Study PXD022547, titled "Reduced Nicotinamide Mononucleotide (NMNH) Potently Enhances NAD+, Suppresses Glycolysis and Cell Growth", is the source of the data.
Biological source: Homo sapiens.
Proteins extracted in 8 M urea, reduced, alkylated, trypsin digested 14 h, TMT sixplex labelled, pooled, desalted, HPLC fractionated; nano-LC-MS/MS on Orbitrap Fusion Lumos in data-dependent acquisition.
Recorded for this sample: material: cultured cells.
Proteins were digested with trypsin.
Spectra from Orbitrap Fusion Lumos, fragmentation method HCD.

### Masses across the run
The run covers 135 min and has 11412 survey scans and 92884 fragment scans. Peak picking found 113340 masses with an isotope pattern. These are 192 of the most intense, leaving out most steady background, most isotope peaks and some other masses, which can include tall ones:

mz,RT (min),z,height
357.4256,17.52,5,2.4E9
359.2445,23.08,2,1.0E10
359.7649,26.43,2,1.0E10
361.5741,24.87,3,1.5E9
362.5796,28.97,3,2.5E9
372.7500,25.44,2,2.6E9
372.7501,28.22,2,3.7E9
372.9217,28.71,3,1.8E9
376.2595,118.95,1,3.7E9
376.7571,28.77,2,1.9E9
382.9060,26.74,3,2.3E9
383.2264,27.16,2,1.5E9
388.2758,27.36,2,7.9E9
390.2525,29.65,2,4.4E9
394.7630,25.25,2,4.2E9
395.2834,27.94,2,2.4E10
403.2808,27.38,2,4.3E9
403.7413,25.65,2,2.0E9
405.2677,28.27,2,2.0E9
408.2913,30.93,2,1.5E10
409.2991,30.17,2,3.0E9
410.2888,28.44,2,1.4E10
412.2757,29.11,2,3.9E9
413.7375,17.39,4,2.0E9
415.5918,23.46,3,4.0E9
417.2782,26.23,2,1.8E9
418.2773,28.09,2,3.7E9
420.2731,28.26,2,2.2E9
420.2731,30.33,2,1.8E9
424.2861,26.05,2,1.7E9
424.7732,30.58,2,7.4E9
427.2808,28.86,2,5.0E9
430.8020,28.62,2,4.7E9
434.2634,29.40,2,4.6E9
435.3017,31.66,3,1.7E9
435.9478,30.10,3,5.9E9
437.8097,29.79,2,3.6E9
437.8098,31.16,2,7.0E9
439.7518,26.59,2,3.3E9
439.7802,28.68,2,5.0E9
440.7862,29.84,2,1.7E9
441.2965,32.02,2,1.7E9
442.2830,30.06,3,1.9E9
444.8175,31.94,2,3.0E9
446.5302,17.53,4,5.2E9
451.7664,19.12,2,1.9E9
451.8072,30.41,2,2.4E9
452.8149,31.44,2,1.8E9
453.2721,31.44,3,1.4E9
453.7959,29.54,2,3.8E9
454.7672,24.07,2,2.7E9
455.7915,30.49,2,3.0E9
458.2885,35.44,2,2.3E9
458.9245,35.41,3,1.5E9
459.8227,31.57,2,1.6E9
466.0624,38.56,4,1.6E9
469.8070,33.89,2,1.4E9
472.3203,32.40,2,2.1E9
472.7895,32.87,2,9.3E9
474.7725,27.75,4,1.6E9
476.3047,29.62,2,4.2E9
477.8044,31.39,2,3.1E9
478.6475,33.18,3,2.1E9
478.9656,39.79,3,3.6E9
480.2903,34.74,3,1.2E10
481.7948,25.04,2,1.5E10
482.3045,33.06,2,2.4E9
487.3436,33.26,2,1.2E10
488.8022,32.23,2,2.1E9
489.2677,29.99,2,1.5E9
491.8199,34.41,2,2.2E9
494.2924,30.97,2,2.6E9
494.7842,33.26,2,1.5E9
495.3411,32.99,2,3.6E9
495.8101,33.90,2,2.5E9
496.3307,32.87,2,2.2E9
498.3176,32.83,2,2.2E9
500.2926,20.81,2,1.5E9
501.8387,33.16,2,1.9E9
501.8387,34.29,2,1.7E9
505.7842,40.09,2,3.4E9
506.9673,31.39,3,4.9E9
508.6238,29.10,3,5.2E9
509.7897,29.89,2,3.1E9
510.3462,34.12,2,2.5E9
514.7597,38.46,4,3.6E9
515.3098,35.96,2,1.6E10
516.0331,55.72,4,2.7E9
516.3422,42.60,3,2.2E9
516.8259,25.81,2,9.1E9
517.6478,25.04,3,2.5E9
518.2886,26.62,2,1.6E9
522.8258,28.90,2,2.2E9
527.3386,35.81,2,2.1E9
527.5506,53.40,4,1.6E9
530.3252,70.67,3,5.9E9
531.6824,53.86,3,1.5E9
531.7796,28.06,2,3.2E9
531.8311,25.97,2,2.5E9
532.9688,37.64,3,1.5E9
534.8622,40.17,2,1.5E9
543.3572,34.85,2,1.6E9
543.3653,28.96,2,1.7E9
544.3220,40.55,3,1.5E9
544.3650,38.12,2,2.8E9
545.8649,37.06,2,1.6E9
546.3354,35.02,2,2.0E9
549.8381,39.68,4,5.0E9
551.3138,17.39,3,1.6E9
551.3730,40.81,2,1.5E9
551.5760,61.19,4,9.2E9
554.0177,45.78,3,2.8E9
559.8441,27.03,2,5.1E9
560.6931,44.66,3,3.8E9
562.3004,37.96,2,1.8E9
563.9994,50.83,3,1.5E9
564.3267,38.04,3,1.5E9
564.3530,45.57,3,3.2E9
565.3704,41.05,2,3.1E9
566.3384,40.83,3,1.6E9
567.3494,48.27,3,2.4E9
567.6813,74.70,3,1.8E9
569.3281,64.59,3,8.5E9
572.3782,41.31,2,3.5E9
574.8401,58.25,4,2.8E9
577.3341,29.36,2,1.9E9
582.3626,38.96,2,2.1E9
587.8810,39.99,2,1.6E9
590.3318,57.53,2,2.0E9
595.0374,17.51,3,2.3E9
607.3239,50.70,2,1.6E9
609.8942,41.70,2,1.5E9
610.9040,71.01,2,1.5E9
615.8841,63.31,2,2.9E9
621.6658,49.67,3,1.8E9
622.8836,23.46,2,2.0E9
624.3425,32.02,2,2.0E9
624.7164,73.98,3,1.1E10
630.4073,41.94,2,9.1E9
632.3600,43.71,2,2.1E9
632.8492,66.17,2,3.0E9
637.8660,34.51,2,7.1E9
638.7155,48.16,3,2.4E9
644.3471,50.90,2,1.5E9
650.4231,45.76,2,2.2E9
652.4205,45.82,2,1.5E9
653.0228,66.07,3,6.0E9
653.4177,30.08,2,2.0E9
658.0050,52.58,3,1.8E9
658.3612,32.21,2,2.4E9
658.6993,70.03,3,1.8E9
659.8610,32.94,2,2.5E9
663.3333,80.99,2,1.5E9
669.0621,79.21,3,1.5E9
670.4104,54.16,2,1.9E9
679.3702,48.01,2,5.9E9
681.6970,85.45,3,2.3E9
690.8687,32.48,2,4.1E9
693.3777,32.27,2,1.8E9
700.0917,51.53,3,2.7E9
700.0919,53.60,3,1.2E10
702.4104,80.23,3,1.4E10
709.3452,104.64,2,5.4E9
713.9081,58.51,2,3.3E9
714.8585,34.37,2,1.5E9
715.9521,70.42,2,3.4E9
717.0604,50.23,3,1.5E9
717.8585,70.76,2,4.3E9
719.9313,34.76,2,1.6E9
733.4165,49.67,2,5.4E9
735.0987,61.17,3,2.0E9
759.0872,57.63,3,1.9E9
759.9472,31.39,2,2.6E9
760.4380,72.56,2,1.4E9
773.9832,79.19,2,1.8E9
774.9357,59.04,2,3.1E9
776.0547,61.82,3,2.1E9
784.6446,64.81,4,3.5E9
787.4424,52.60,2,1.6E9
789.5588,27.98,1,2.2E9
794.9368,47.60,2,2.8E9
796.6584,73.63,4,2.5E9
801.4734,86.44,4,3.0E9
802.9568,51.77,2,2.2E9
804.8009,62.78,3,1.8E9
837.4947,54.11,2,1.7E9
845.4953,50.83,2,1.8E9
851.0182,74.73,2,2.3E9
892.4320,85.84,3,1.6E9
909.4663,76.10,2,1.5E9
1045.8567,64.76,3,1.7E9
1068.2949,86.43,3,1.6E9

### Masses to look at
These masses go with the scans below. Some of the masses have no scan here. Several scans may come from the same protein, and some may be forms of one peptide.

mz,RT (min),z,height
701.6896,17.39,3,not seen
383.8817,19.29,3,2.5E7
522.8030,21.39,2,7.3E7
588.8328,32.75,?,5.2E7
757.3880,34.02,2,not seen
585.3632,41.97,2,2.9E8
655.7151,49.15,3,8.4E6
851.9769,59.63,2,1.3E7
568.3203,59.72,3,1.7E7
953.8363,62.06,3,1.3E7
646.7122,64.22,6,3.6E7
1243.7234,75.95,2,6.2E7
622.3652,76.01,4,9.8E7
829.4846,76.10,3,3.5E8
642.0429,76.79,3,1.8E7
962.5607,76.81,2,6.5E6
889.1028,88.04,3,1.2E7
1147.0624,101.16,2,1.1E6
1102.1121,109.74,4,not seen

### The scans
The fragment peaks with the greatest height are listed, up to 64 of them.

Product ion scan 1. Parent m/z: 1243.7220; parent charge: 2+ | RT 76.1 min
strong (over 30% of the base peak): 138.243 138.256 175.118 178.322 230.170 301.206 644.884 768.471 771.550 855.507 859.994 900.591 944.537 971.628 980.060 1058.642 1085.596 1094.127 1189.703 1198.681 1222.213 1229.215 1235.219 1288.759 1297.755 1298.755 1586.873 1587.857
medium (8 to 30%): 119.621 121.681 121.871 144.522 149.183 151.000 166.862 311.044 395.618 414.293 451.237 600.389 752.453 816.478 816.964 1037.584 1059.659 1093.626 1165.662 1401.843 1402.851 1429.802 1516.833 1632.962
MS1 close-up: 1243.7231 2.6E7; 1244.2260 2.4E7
Putative IDs: {"(+229.16)-ALK(+229.16)EASMVITESPAALQLR": "99%"}
From: Stomatin (STOM, P27105)
Matched peaks: 175.118 (y1); 230.170 (whole tag); 301.206 (b1); 414.293 (b2); 600.389 (y5); 768.471 (y7); 771.550 (b3); 816.478 (b11²⁺); 855.507 (y8); 859.994 (b12²⁺); 900.591 (b4); 971.628 (b5); 1085.596 (y10); 1093.626 (y18²⁺); 1189.703 (b7); 1198.681 (y11); 1235.219 (precursor-NH3²⁺); 1288.759 (b8); 1297.755 (y12); 1298.755 (y12+i); 1401.843 (b9); 1402.851 (b9+i); 1586.873 (y15)

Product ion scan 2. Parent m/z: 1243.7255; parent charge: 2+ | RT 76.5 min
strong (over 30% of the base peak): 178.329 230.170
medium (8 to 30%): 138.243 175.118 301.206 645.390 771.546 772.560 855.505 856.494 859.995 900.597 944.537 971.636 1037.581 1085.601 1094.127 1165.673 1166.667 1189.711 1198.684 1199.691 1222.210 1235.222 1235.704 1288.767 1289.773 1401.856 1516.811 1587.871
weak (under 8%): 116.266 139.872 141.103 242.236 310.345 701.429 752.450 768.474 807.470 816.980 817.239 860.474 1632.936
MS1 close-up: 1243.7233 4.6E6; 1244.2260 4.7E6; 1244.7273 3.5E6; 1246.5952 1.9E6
Same precursor as scan 1 and at about the same time. Shared peaks include scan 1's b8, b9, b12²⁺, y1, y7, y8, y10 and y11.
Putative IDs: {"(+229.16)-ALK(+229.16)EASMVITESPAALQLR": "99%"}
From: Stomatin (STOM, P27105)
Matched peaks: 175.118 (y1); 230.170 (whole tag); 301.206 (b1); 701.429 (b9²⁺); 768.474 (y7); 771.546 (b3); 807.470 (b11-H2O²⁺); 855.505 (y8); 859.995 (b12²⁺); 900.597 (b4); 971.636 (b5); 1085.601 (y10); 1189.711 (b7); 1198.684 (y11); 1199.691 (y11+i); 1235.222 (precursor-NH3²⁺); 1288.767 (b8); 1289.773 (b8+i); 1401.856 (b9)

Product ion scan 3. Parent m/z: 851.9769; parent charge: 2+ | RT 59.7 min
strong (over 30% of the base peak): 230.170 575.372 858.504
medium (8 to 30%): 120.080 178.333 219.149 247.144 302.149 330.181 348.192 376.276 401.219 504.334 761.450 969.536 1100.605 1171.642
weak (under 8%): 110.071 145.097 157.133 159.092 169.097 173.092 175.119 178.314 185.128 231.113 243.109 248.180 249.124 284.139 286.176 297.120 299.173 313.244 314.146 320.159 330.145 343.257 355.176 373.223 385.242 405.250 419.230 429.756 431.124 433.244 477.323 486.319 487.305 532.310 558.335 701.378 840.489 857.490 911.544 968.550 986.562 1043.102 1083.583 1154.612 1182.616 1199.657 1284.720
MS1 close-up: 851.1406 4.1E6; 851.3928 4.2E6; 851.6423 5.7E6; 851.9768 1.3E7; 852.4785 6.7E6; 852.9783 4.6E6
Putative IDs: {"VFTAIANQPWAQK(+229.16)": "99%"}
From: 26S proteasome non-ATPase regulatory subunit 5 (PSMD5, Q16401)
Matched peaks: 120.080 (immonium F); 145.097 (int(TA-CO)); 157.133 (int(AI-CO)); 159.092 (immonium W); 173.092 (int(TA)); 185.128 (int(AI)); 219.149 (a2); 230.170 (whole tag); 231.113 (int(FT-H2O)); 243.109 (int(NQ)); 247.144 (b2); 249.124 (int(FT)); 284.139 (int(PW)); 286.176 (int(TAI)); 299.173 (int(IAN)); 302.149 (int(FTA-H2O)); 314.146 (int(ANQ)); 320.159 (int(FTA)); 330.181 (b3-H2O); 348.192 (b3); 355.176 (int(PWA)); 376.276 (y1); 401.219 (b4-H2O); 419.230 (b4); 433.244 (int(FTAI)); 487.305 (y2-NH3); 504.334 (y2); 532.310 (b5); 575.372 (y3); 761.450 (y4); 858.504 (y5); 969.536 (y6-NH3); 986.562 (y6); 1083.583 (y7-NH3); 1100.605 (y7); 1154.612 (y8-NH3); 1171.642 (y8); 1284.720 (y9)

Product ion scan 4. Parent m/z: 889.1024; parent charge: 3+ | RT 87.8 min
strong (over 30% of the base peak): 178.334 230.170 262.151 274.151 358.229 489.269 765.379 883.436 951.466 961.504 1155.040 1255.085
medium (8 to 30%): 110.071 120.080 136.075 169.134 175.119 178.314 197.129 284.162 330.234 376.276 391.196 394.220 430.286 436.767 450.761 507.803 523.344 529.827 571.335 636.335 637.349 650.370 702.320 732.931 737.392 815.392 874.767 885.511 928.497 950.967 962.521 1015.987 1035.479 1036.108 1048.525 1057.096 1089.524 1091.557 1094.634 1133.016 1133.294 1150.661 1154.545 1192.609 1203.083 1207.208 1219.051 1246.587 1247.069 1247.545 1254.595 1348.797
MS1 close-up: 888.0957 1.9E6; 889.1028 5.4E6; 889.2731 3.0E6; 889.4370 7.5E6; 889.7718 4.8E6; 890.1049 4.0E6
Putative IDs: {"(+229.16)-QMFEPVSC(+57.02)TFTYLLGDRESR": "99%"}
From: Persulfide dioxygenase ETHE1, mitochondrial (ETHE1, O95571)
Matched peaks: 120.080 (immonium F); 136.075 (immonium Y); 169.134 (int(PV-CO)); 175.119 (y1); 197.129 (int(PV)); 230.170 (whole tag); 262.151 (y2); 274.151 (y4²⁺); 284.162 (int(PVS)); 330.234 (a1); 358.229 (b1); 391.196 (y3); 489.269 (b2); 636.335 (b3); 702.320 (y6-NH3); 765.379 (b4); 815.392 (y7-NH3); 883.436 (precursor-NH3³⁺); 928.497 (y8-NH3); 950.967 (y16²⁺); 951.466 (y16²⁺+i); 961.504 (b6); 1048.525 (b7); 1091.557 (y9-NH3); 1154.545 (y19²⁺); 1192.609 (y10-NH3)

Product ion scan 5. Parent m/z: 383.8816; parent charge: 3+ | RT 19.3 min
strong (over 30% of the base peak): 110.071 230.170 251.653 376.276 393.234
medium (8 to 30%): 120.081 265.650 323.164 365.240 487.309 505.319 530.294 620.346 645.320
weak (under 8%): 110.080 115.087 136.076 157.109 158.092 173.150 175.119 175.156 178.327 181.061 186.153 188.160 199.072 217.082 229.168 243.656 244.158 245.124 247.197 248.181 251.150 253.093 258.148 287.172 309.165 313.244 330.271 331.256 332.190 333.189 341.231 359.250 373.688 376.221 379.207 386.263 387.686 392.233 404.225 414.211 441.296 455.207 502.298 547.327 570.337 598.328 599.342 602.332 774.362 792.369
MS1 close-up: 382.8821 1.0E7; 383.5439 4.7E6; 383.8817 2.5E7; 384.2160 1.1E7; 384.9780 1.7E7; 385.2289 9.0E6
Putative IDs: no peptide assigned

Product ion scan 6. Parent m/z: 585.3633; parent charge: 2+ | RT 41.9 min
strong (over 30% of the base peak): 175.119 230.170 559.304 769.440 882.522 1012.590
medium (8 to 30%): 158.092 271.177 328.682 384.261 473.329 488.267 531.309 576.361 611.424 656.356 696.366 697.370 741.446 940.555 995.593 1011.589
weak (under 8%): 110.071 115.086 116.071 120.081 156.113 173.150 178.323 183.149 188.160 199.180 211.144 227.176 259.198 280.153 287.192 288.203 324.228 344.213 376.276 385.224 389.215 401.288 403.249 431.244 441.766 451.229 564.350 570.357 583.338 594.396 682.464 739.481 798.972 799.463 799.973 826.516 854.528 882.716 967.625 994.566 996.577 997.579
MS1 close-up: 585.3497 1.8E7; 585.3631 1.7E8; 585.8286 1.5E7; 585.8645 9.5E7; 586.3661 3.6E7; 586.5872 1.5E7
Putative IDs: {"(+229.16)-GGSGAPILLR": "99%"}
From: Persulfide dioxygenase ETHE1, mitochondrial (ETHE1, O95571)
Matched peaks: 158.092 (y1-NH3); 175.119 (y1); 183.149 (int(PI-CO)); 199.180 (int(IL-CO)); 211.144 (int(PI)); 227.176 (int(IL)); 230.170 (whole tag); 259.198 (a1); 271.177 (y2-NH3); 287.192 (b1); 288.203 (y2); 324.228 (int(PIL)); 344.213 (b2); 384.261 (y3-NH3); 401.288 (y3); 403.249 (a3); 431.244 (b3); 488.267 (b4); 531.309 (a5); 559.304 (b5); 576.361 (precursor-H2O²⁺); 594.396 (y5-NH3); 611.424 (y5); 656.356 (b6); 682.464 (y6); 739.481 (y7); 741.446 (a7); 769.440 (b7); 826.516 (y8); 854.528 (a8); 882.522 (b8)

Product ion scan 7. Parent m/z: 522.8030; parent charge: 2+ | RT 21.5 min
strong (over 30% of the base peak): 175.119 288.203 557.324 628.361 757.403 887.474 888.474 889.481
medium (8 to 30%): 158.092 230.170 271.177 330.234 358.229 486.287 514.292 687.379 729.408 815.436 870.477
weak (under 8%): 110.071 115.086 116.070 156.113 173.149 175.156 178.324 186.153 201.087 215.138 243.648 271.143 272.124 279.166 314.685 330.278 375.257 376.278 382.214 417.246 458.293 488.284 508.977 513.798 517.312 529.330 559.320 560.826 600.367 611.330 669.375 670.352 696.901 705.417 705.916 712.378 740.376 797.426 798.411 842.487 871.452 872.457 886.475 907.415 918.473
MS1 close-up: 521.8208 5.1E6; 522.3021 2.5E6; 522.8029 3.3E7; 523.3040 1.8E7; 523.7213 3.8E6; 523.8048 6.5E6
Putative IDs: {"(+229.16)-QQAAELR": "99%"}
From: 26S proteasome non-ATPase regulatory subunit 5 (PSMD5, Q16401)
Matched peaks: 158.092 (y1-NH3); 175.119 (y1); 201.087 (int(AE)); 230.170 (whole tag); 271.177 (y2-NH3); 272.124 (int(AAE)); 288.203 (y2); 330.234 (a1); 358.229 (b1); 417.246 (y3); 458.293 (a2); 486.287 (b2); 488.284 (y4); 513.798 (precursor-H2O²⁺); 514.292 (precursor-NH3²⁺); 529.330 (a3); 557.324 (b3); 559.320 (y5); 600.367 (a4); 611.330 (b4-NH3); 628.361 (b4); 670.352 (y6-NH3); 687.379 (y6); 729.408 (a5); 740.376 (b5-NH3); 757.403 (b5)

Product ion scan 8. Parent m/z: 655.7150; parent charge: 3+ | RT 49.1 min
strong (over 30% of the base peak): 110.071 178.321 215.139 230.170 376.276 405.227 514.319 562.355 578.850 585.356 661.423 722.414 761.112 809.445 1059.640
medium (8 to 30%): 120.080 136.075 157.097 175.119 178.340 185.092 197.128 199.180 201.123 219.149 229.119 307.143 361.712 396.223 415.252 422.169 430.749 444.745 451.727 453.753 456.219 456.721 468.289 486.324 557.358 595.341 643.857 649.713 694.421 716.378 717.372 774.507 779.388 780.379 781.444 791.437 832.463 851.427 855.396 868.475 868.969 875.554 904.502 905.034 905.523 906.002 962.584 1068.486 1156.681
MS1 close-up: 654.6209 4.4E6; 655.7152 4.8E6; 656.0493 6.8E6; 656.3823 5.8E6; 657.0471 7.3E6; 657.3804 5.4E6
Putative IDs: {"(+229.16)-GAGVAHSPPSTLVWK(+229.16)": "99%"}
From: Lamin-B2 (LMNB2, Q03252)
Matched peaks: 110.071 (immonium H); 157.097 (int(GV)); 185.092 (int(SP)); 197.128 (int(TL-H2O)); 215.139 (int(TL)); 230.170 (whole tag); 361.712 (b6²⁺); 376.276 (y1); 396.223 (b7-H2O²⁺); 405.227 (b7²⁺); 415.252 (b3); 444.745 (b8-H2O²⁺); 453.753 (b8²⁺); 486.324 (a4); 514.319 (b4); 557.358 (a5); 562.355 (y2); 578.850 (y8²⁺); 585.356 (b5); 595.341 (int(PPSTLV)); 643.857 (b12-H2O²⁺); 649.713 (precursor-H2O³⁺); 661.423 (y3); 694.421 (a6); 722.414 (b6); 774.507 (y4); 791.437 (b7-H2O); 809.445 (b7); 875.554 (y5); 962.584 (y6); 1059.640 (y7)

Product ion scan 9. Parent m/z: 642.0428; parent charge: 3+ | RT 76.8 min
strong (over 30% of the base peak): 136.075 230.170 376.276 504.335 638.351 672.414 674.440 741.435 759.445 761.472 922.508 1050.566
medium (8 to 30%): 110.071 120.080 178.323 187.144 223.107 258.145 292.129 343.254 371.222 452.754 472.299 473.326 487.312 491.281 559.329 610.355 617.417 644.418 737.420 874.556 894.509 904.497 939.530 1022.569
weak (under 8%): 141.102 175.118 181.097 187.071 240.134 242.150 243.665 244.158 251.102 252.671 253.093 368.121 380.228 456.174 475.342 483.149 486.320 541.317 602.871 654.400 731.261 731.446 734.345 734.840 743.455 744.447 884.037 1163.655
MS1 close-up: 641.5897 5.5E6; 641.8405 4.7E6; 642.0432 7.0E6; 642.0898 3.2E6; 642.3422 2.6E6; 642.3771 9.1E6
Putative IDs: {"(+229.16)-LESLSYQLSGLQK(+229.16)": "99%"}
From: Lamin-B2 (LMNB2, Q03252)
Matched peaks: 136.075 (immonium Y); 223.107 (int(SY-CO)); 230.170 (whole tag); 240.134 (int(LSG-H2O)); 242.150 (int(QL)); 244.158 (y2-NH3²⁺); 251.102 (int(SY)); 252.671 (y2²⁺); 258.145 (int(LSG)); 292.129 (int(YQ)); 343.254 (b1); 376.276 (y1); 472.299 (b2); 486.320 (y2-H2O); 487.312 (y2-NH3); 504.335 (y2); 541.317 (b3-H2O); 559.329 (b3); 617.417 (y3); 644.418 (a4); 654.400 (b4-H2O); 672.414 (b4); 674.440 (y4); 731.446 (a5); 741.435 (b5-H2O); 743.455 (y5-H2O); 744.447 (y5-NH3); 759.445 (b5); 761.472 (y5); 874.556 (y6); 894.509 (a6); 904.497 (b6-H2O); 922.508 (b6); 1022.569 (a7); 1050.566 (b7); 1163.655 (b8)

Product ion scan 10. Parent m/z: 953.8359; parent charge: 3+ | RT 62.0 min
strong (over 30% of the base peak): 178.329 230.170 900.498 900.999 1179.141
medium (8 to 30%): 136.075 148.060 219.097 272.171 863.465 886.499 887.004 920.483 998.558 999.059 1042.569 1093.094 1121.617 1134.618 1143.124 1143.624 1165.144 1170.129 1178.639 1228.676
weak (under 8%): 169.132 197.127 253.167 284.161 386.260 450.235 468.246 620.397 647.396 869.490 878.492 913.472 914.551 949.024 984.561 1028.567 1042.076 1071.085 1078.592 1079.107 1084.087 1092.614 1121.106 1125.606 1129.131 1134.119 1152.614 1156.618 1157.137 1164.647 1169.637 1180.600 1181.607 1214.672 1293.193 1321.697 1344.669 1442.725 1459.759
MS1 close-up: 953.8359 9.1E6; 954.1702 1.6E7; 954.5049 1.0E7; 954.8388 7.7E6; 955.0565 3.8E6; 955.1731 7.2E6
Putative IDs: {"LRTYLSEGPYYVK(+229.16)PVSTTAVEGAE": "99%"}
From: 26S proteasome non-ATPase regulatory subunit 5 (PSMD5, Q16401)
Matched peaks: 136.075 (immonium Y); 148.060 (y1); 219.097 (y2); 230.170 (whole tag); 253.167 (b2-NH3); 284.161 (int(PVS)); 620.397 (int(YVK(+229.16))); 863.465 (b7); 900.498 (b13²⁺); 900.999 (b13²⁺+i); 913.472 (y15-NH3²⁺); 920.483 (b8); 949.024 (b14²⁺); 998.558 (b15²⁺); 999.059 (b15²⁺+i); 1042.076 (b16²⁺); 1042.569 (b16²⁺+i); 1084.087 (b17-NH3²⁺); 1134.119 (b18-H2O²⁺); 1134.618 (b18-NH3²⁺); 1143.124 (b18²⁺); 1143.624 (b18²⁺+i); 1169.637 (b19-H2O²⁺); 1170.129 (b19-NH3²⁺); 1178.639 (b19²⁺); 1179.141 (b19²⁺+i); 1180.600 (b10); 1181.607 (b10+i); 1442.725 (b12)

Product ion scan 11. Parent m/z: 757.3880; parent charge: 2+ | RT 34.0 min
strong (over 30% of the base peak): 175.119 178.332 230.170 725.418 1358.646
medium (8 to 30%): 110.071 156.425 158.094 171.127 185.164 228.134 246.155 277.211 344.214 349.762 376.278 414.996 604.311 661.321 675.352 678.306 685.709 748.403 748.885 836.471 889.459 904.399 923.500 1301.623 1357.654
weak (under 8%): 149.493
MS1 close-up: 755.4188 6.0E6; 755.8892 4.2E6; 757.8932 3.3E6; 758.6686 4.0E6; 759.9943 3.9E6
Putative IDs: {"(+229.16)-NC(+57.02)SSPEFSK(+229.16)": "85%"}
From: Copine-1 (CPNE1, Q99829)
Matched peaks: 230.170 (whole tag); 344.214 (b1); 376.278 (y1); 678.306 (b4); 836.471 (y5); 904.399 (b6); 923.500 (y6)

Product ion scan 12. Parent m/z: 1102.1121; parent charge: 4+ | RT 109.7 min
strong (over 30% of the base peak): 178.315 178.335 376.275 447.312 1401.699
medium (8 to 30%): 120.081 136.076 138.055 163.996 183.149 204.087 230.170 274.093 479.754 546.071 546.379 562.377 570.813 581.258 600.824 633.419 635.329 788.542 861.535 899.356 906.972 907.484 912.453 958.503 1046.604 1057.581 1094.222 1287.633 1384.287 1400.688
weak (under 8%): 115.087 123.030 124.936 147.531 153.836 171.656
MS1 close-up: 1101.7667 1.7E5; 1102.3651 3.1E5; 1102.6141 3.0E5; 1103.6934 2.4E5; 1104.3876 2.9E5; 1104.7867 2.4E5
Putative IDs: {"(+229.16)-IVENSDAVTEILNNAELLK(+229.16)QIVYC(+57.02)IGGENLSVAK(+229.16) with an M+1 precursor": "55%"}
From: 26S proteasome non-ATPase regulatory subunit 5 (PSMD5, Q16401), if the peptide is right
Matched peaks: 136.076 (immonium Y); 230.170 (whole tag); 376.275 (y1); 447.312 (y2); 546.379 (y3); 633.419 (y4); 958.503 (b7); 1046.604 (y8); 1057.581 (b8)

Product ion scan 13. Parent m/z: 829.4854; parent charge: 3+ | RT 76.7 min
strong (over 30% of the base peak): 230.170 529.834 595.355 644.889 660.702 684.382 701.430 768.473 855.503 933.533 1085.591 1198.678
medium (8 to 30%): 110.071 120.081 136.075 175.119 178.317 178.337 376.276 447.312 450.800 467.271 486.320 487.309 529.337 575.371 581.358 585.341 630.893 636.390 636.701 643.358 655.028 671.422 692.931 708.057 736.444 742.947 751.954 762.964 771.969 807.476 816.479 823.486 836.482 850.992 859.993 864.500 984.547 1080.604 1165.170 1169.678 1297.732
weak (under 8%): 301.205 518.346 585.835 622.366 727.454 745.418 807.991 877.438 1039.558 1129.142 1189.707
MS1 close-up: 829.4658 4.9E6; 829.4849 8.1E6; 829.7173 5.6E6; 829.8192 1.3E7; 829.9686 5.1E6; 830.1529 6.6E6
Same neutral mass as scan 2, in a different charge state and at about the same time. The peaks in common include scan 2's b7, b9²⁺, b12²⁺, y1, y7, y8, y10 and y11.
Putative IDs: {"(+229.16)-ALK(+229.16)EASMVITESPAALQLR": "99%"}
From: Stomatin (STOM, P27105)
Matched peaks: 175.119 (y1); 230.170 (whole tag); 301.205 (b1); 450.800 (b4²⁺); 486.320 (b5²⁺); 487.309 (int(K(+229.16)E)); 529.834 (b6²⁺); 595.355 (b7²⁺); 644.889 (b8²⁺); 671.422 (y6); 701.430 (b9²⁺); 742.947 (b10-H2O²⁺); 751.954 (b10²⁺); 768.473 (y7); 807.476 (b11-H2O²⁺); 816.479 (b11²⁺); 823.486 (precursor-H2O³⁺); 850.992 (b12-H2O²⁺); 855.503 (y8); 859.993 (b12²⁺); 984.547 (y9); 1085.591 (y10); 1189.707 (b7); 1198.678 (y11)

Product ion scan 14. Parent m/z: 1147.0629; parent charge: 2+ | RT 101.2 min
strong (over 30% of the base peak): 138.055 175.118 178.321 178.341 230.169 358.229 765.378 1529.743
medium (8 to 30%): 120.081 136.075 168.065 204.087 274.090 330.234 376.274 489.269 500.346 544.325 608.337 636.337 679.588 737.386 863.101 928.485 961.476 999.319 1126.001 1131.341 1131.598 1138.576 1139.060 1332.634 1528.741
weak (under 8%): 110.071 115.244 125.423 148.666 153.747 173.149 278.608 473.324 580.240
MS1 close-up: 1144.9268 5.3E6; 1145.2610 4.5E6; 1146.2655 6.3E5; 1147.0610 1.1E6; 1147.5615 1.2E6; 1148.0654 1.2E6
Compared with scan 4, this peptide measures about 372.17 Da lighter. The peaks in common include scan 4's b1, b2, b3, b4 and y1.
Putative IDs: {"(+229.16)-QMFEPVSC(+57.02)TFTYLLGDR": "90%"}
From: Persulfide dioxygenase ETHE1, mitochondrial (ETHE1, O95571)
Matched peaks: 120.081 (immonium F); 136.075 (immonium Y); 175.118 (y1); 230.169 (whole tag); 330.234 (a1); 358.229 (b1); 489.269 (b2); 608.337 (a3); 636.337 (b3); 737.386 (a4); 765.378 (b4); 1332.634 (y11); 1528.741 (y13); 1529.743 (y13+i)

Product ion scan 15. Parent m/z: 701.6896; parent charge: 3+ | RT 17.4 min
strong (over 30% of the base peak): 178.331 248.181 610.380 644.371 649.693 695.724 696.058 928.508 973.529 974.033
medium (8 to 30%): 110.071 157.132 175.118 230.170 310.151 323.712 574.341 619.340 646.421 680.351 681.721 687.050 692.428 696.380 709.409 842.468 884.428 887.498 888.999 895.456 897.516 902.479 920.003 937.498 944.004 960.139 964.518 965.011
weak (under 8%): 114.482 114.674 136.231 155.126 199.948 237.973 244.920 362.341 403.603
Putative IDs: none found

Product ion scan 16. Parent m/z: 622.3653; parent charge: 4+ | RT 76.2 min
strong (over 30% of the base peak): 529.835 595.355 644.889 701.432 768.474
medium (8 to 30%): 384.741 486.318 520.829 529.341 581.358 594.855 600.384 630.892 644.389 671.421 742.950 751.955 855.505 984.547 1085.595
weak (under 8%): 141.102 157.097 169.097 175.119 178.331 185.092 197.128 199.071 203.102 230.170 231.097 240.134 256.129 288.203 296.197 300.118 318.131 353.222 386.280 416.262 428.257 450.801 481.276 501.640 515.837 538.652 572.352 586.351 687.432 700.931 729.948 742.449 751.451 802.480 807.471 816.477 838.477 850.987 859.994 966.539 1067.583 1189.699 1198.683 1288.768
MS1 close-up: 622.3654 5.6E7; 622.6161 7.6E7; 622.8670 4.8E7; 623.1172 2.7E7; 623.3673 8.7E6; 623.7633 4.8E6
Same neutral mass as scan 13, in a different charge state and at about the same time. The peaks in common include scan 13's b12²⁺, y1, y6, y7, y8, y9, y10 and y11.
Putative IDs: {"(+229.16)-ALK(+229.16)EASMVITESPAALQLR": "99%"}
From: Stomatin (STOM, P27105)
Matched peaks: 141.102 (int(PA-CO)); 157.097 (int(SP-CO)); 169.097 (int(PA)); 175.119 (y1); 185.092 (int(SP)); 203.102 (int(TE-CO)); 230.170 (whole tag); 231.097 (int(TE)); 240.134 (int(PAA)); 256.129 (int(SPA)); 288.203 (y2); 300.118 (int(TES-H2O)); 318.131 (int(TES)); 384.741 (y7²⁺); 386.280 (b3²⁺); 416.262 (y3); 428.257 (y8²⁺); 450.801 (b4²⁺); 481.276 (int(PAALQ)); 486.318 (b5²⁺); 520.829 (b6-H2O²⁺); 529.341 (y4); 529.835 (b6²⁺); 586.351 (b7-H2O²⁺); 595.355 (b7²⁺); 600.384 (y5); 644.889 (b8²⁺); 671.421 (y6); 701.432 (b9²⁺); 742.950 (b10-H2O²⁺); 751.451 (y7-NH3); 751.955 (b10²⁺); 768.474 (y7); 807.471 (b11-H2O²⁺); 816.477 (b11²⁺); 838.477 (y8-NH3); 850.987 (b12-H2O²⁺); 855.505 (y8); 859.994 (b12²⁺); 966.539 (y9-H2O); 984.547 (y9); 1067.583 (y10-H2O); 1085.595 (y10); 1189.699 (b7); 1198.683 (y11); 1288.768 (b8)

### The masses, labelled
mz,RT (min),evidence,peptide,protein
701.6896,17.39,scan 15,unknown,-
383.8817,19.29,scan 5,unknown,-
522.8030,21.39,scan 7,(+229.16)-QQAAELR,PSMD5
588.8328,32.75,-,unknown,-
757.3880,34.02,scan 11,(+229.16)-NC(+57.02)SSPEFSK(+229.16),CPNE1
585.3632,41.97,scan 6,(+229.16)-GGSGAPILLR,ETHE1
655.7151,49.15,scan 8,(+229.16)-GAGVAHSPPSTLVWK(+229.16),LMNB2
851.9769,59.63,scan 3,VFTAIANQPWAQK(+229.16),PSMD5
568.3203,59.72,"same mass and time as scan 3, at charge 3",VFTAIANQPWAQK(+229.16),PSMD5
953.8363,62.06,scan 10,LRTYLSEGPYYVK(+229.16)PVSTTAVEGAE,PSMD5
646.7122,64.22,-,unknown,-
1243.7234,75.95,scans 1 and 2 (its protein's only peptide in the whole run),(+229.16)-ALK(+229.16)EASMVITESPAALQLR,STOM (rests on one peptide)
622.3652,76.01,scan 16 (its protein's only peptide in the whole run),(+229.16)-ALK(+229.16)EASMVITESPAALQLR,STOM (rests on one peptide)
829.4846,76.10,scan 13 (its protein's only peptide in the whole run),(+229.16)-ALK(+229.16)EASMVITESPAALQLR,STOM (rests on one peptide)
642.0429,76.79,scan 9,(+229.16)-LESLSYQLSGLQK(+229.16),LMNB2
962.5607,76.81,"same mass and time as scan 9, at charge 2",(+229.16)-LESLSYQLSGLQK(+229.16),LMNB2
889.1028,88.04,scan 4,(+229.16)-QMFEPVSC(+57.02)TFTYLLGDRESR,ETHE1
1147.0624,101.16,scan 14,(+229.16)-QMFEPVSC(+57.02)TFTYLLGDR,ETHE1
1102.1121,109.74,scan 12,(+229.16)-IVENSDAVTEILNNAELLK(+229.16)QIVYC(+57.02)IGGENLSVAK(+229.16) with an M+1 precursor (uncertain),"PSMD5, if the peptide is right"

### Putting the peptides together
- Scans 3, 7 and 10: 3 peptides of 26S proteasome non-ATPase regulatory subunit 5 (PSMD5, Q16401). These scans cover residues 39-45, 417-429 and 481-504 of its 504 residues. Scan 12 may belong here too.
- Scans 4, 6 and 14: 3 peptides of Persulfide dioxygenase ETHE1, mitochondrial (ETHE1, O95571). These scans cover residues 17-46 of its 254 residues.
- Scans 8 and 9: 2 peptides of Lamin-B2 (LMNB2, Q03252). These scans cover residues 314-326 and 535-549 of its 620 residues.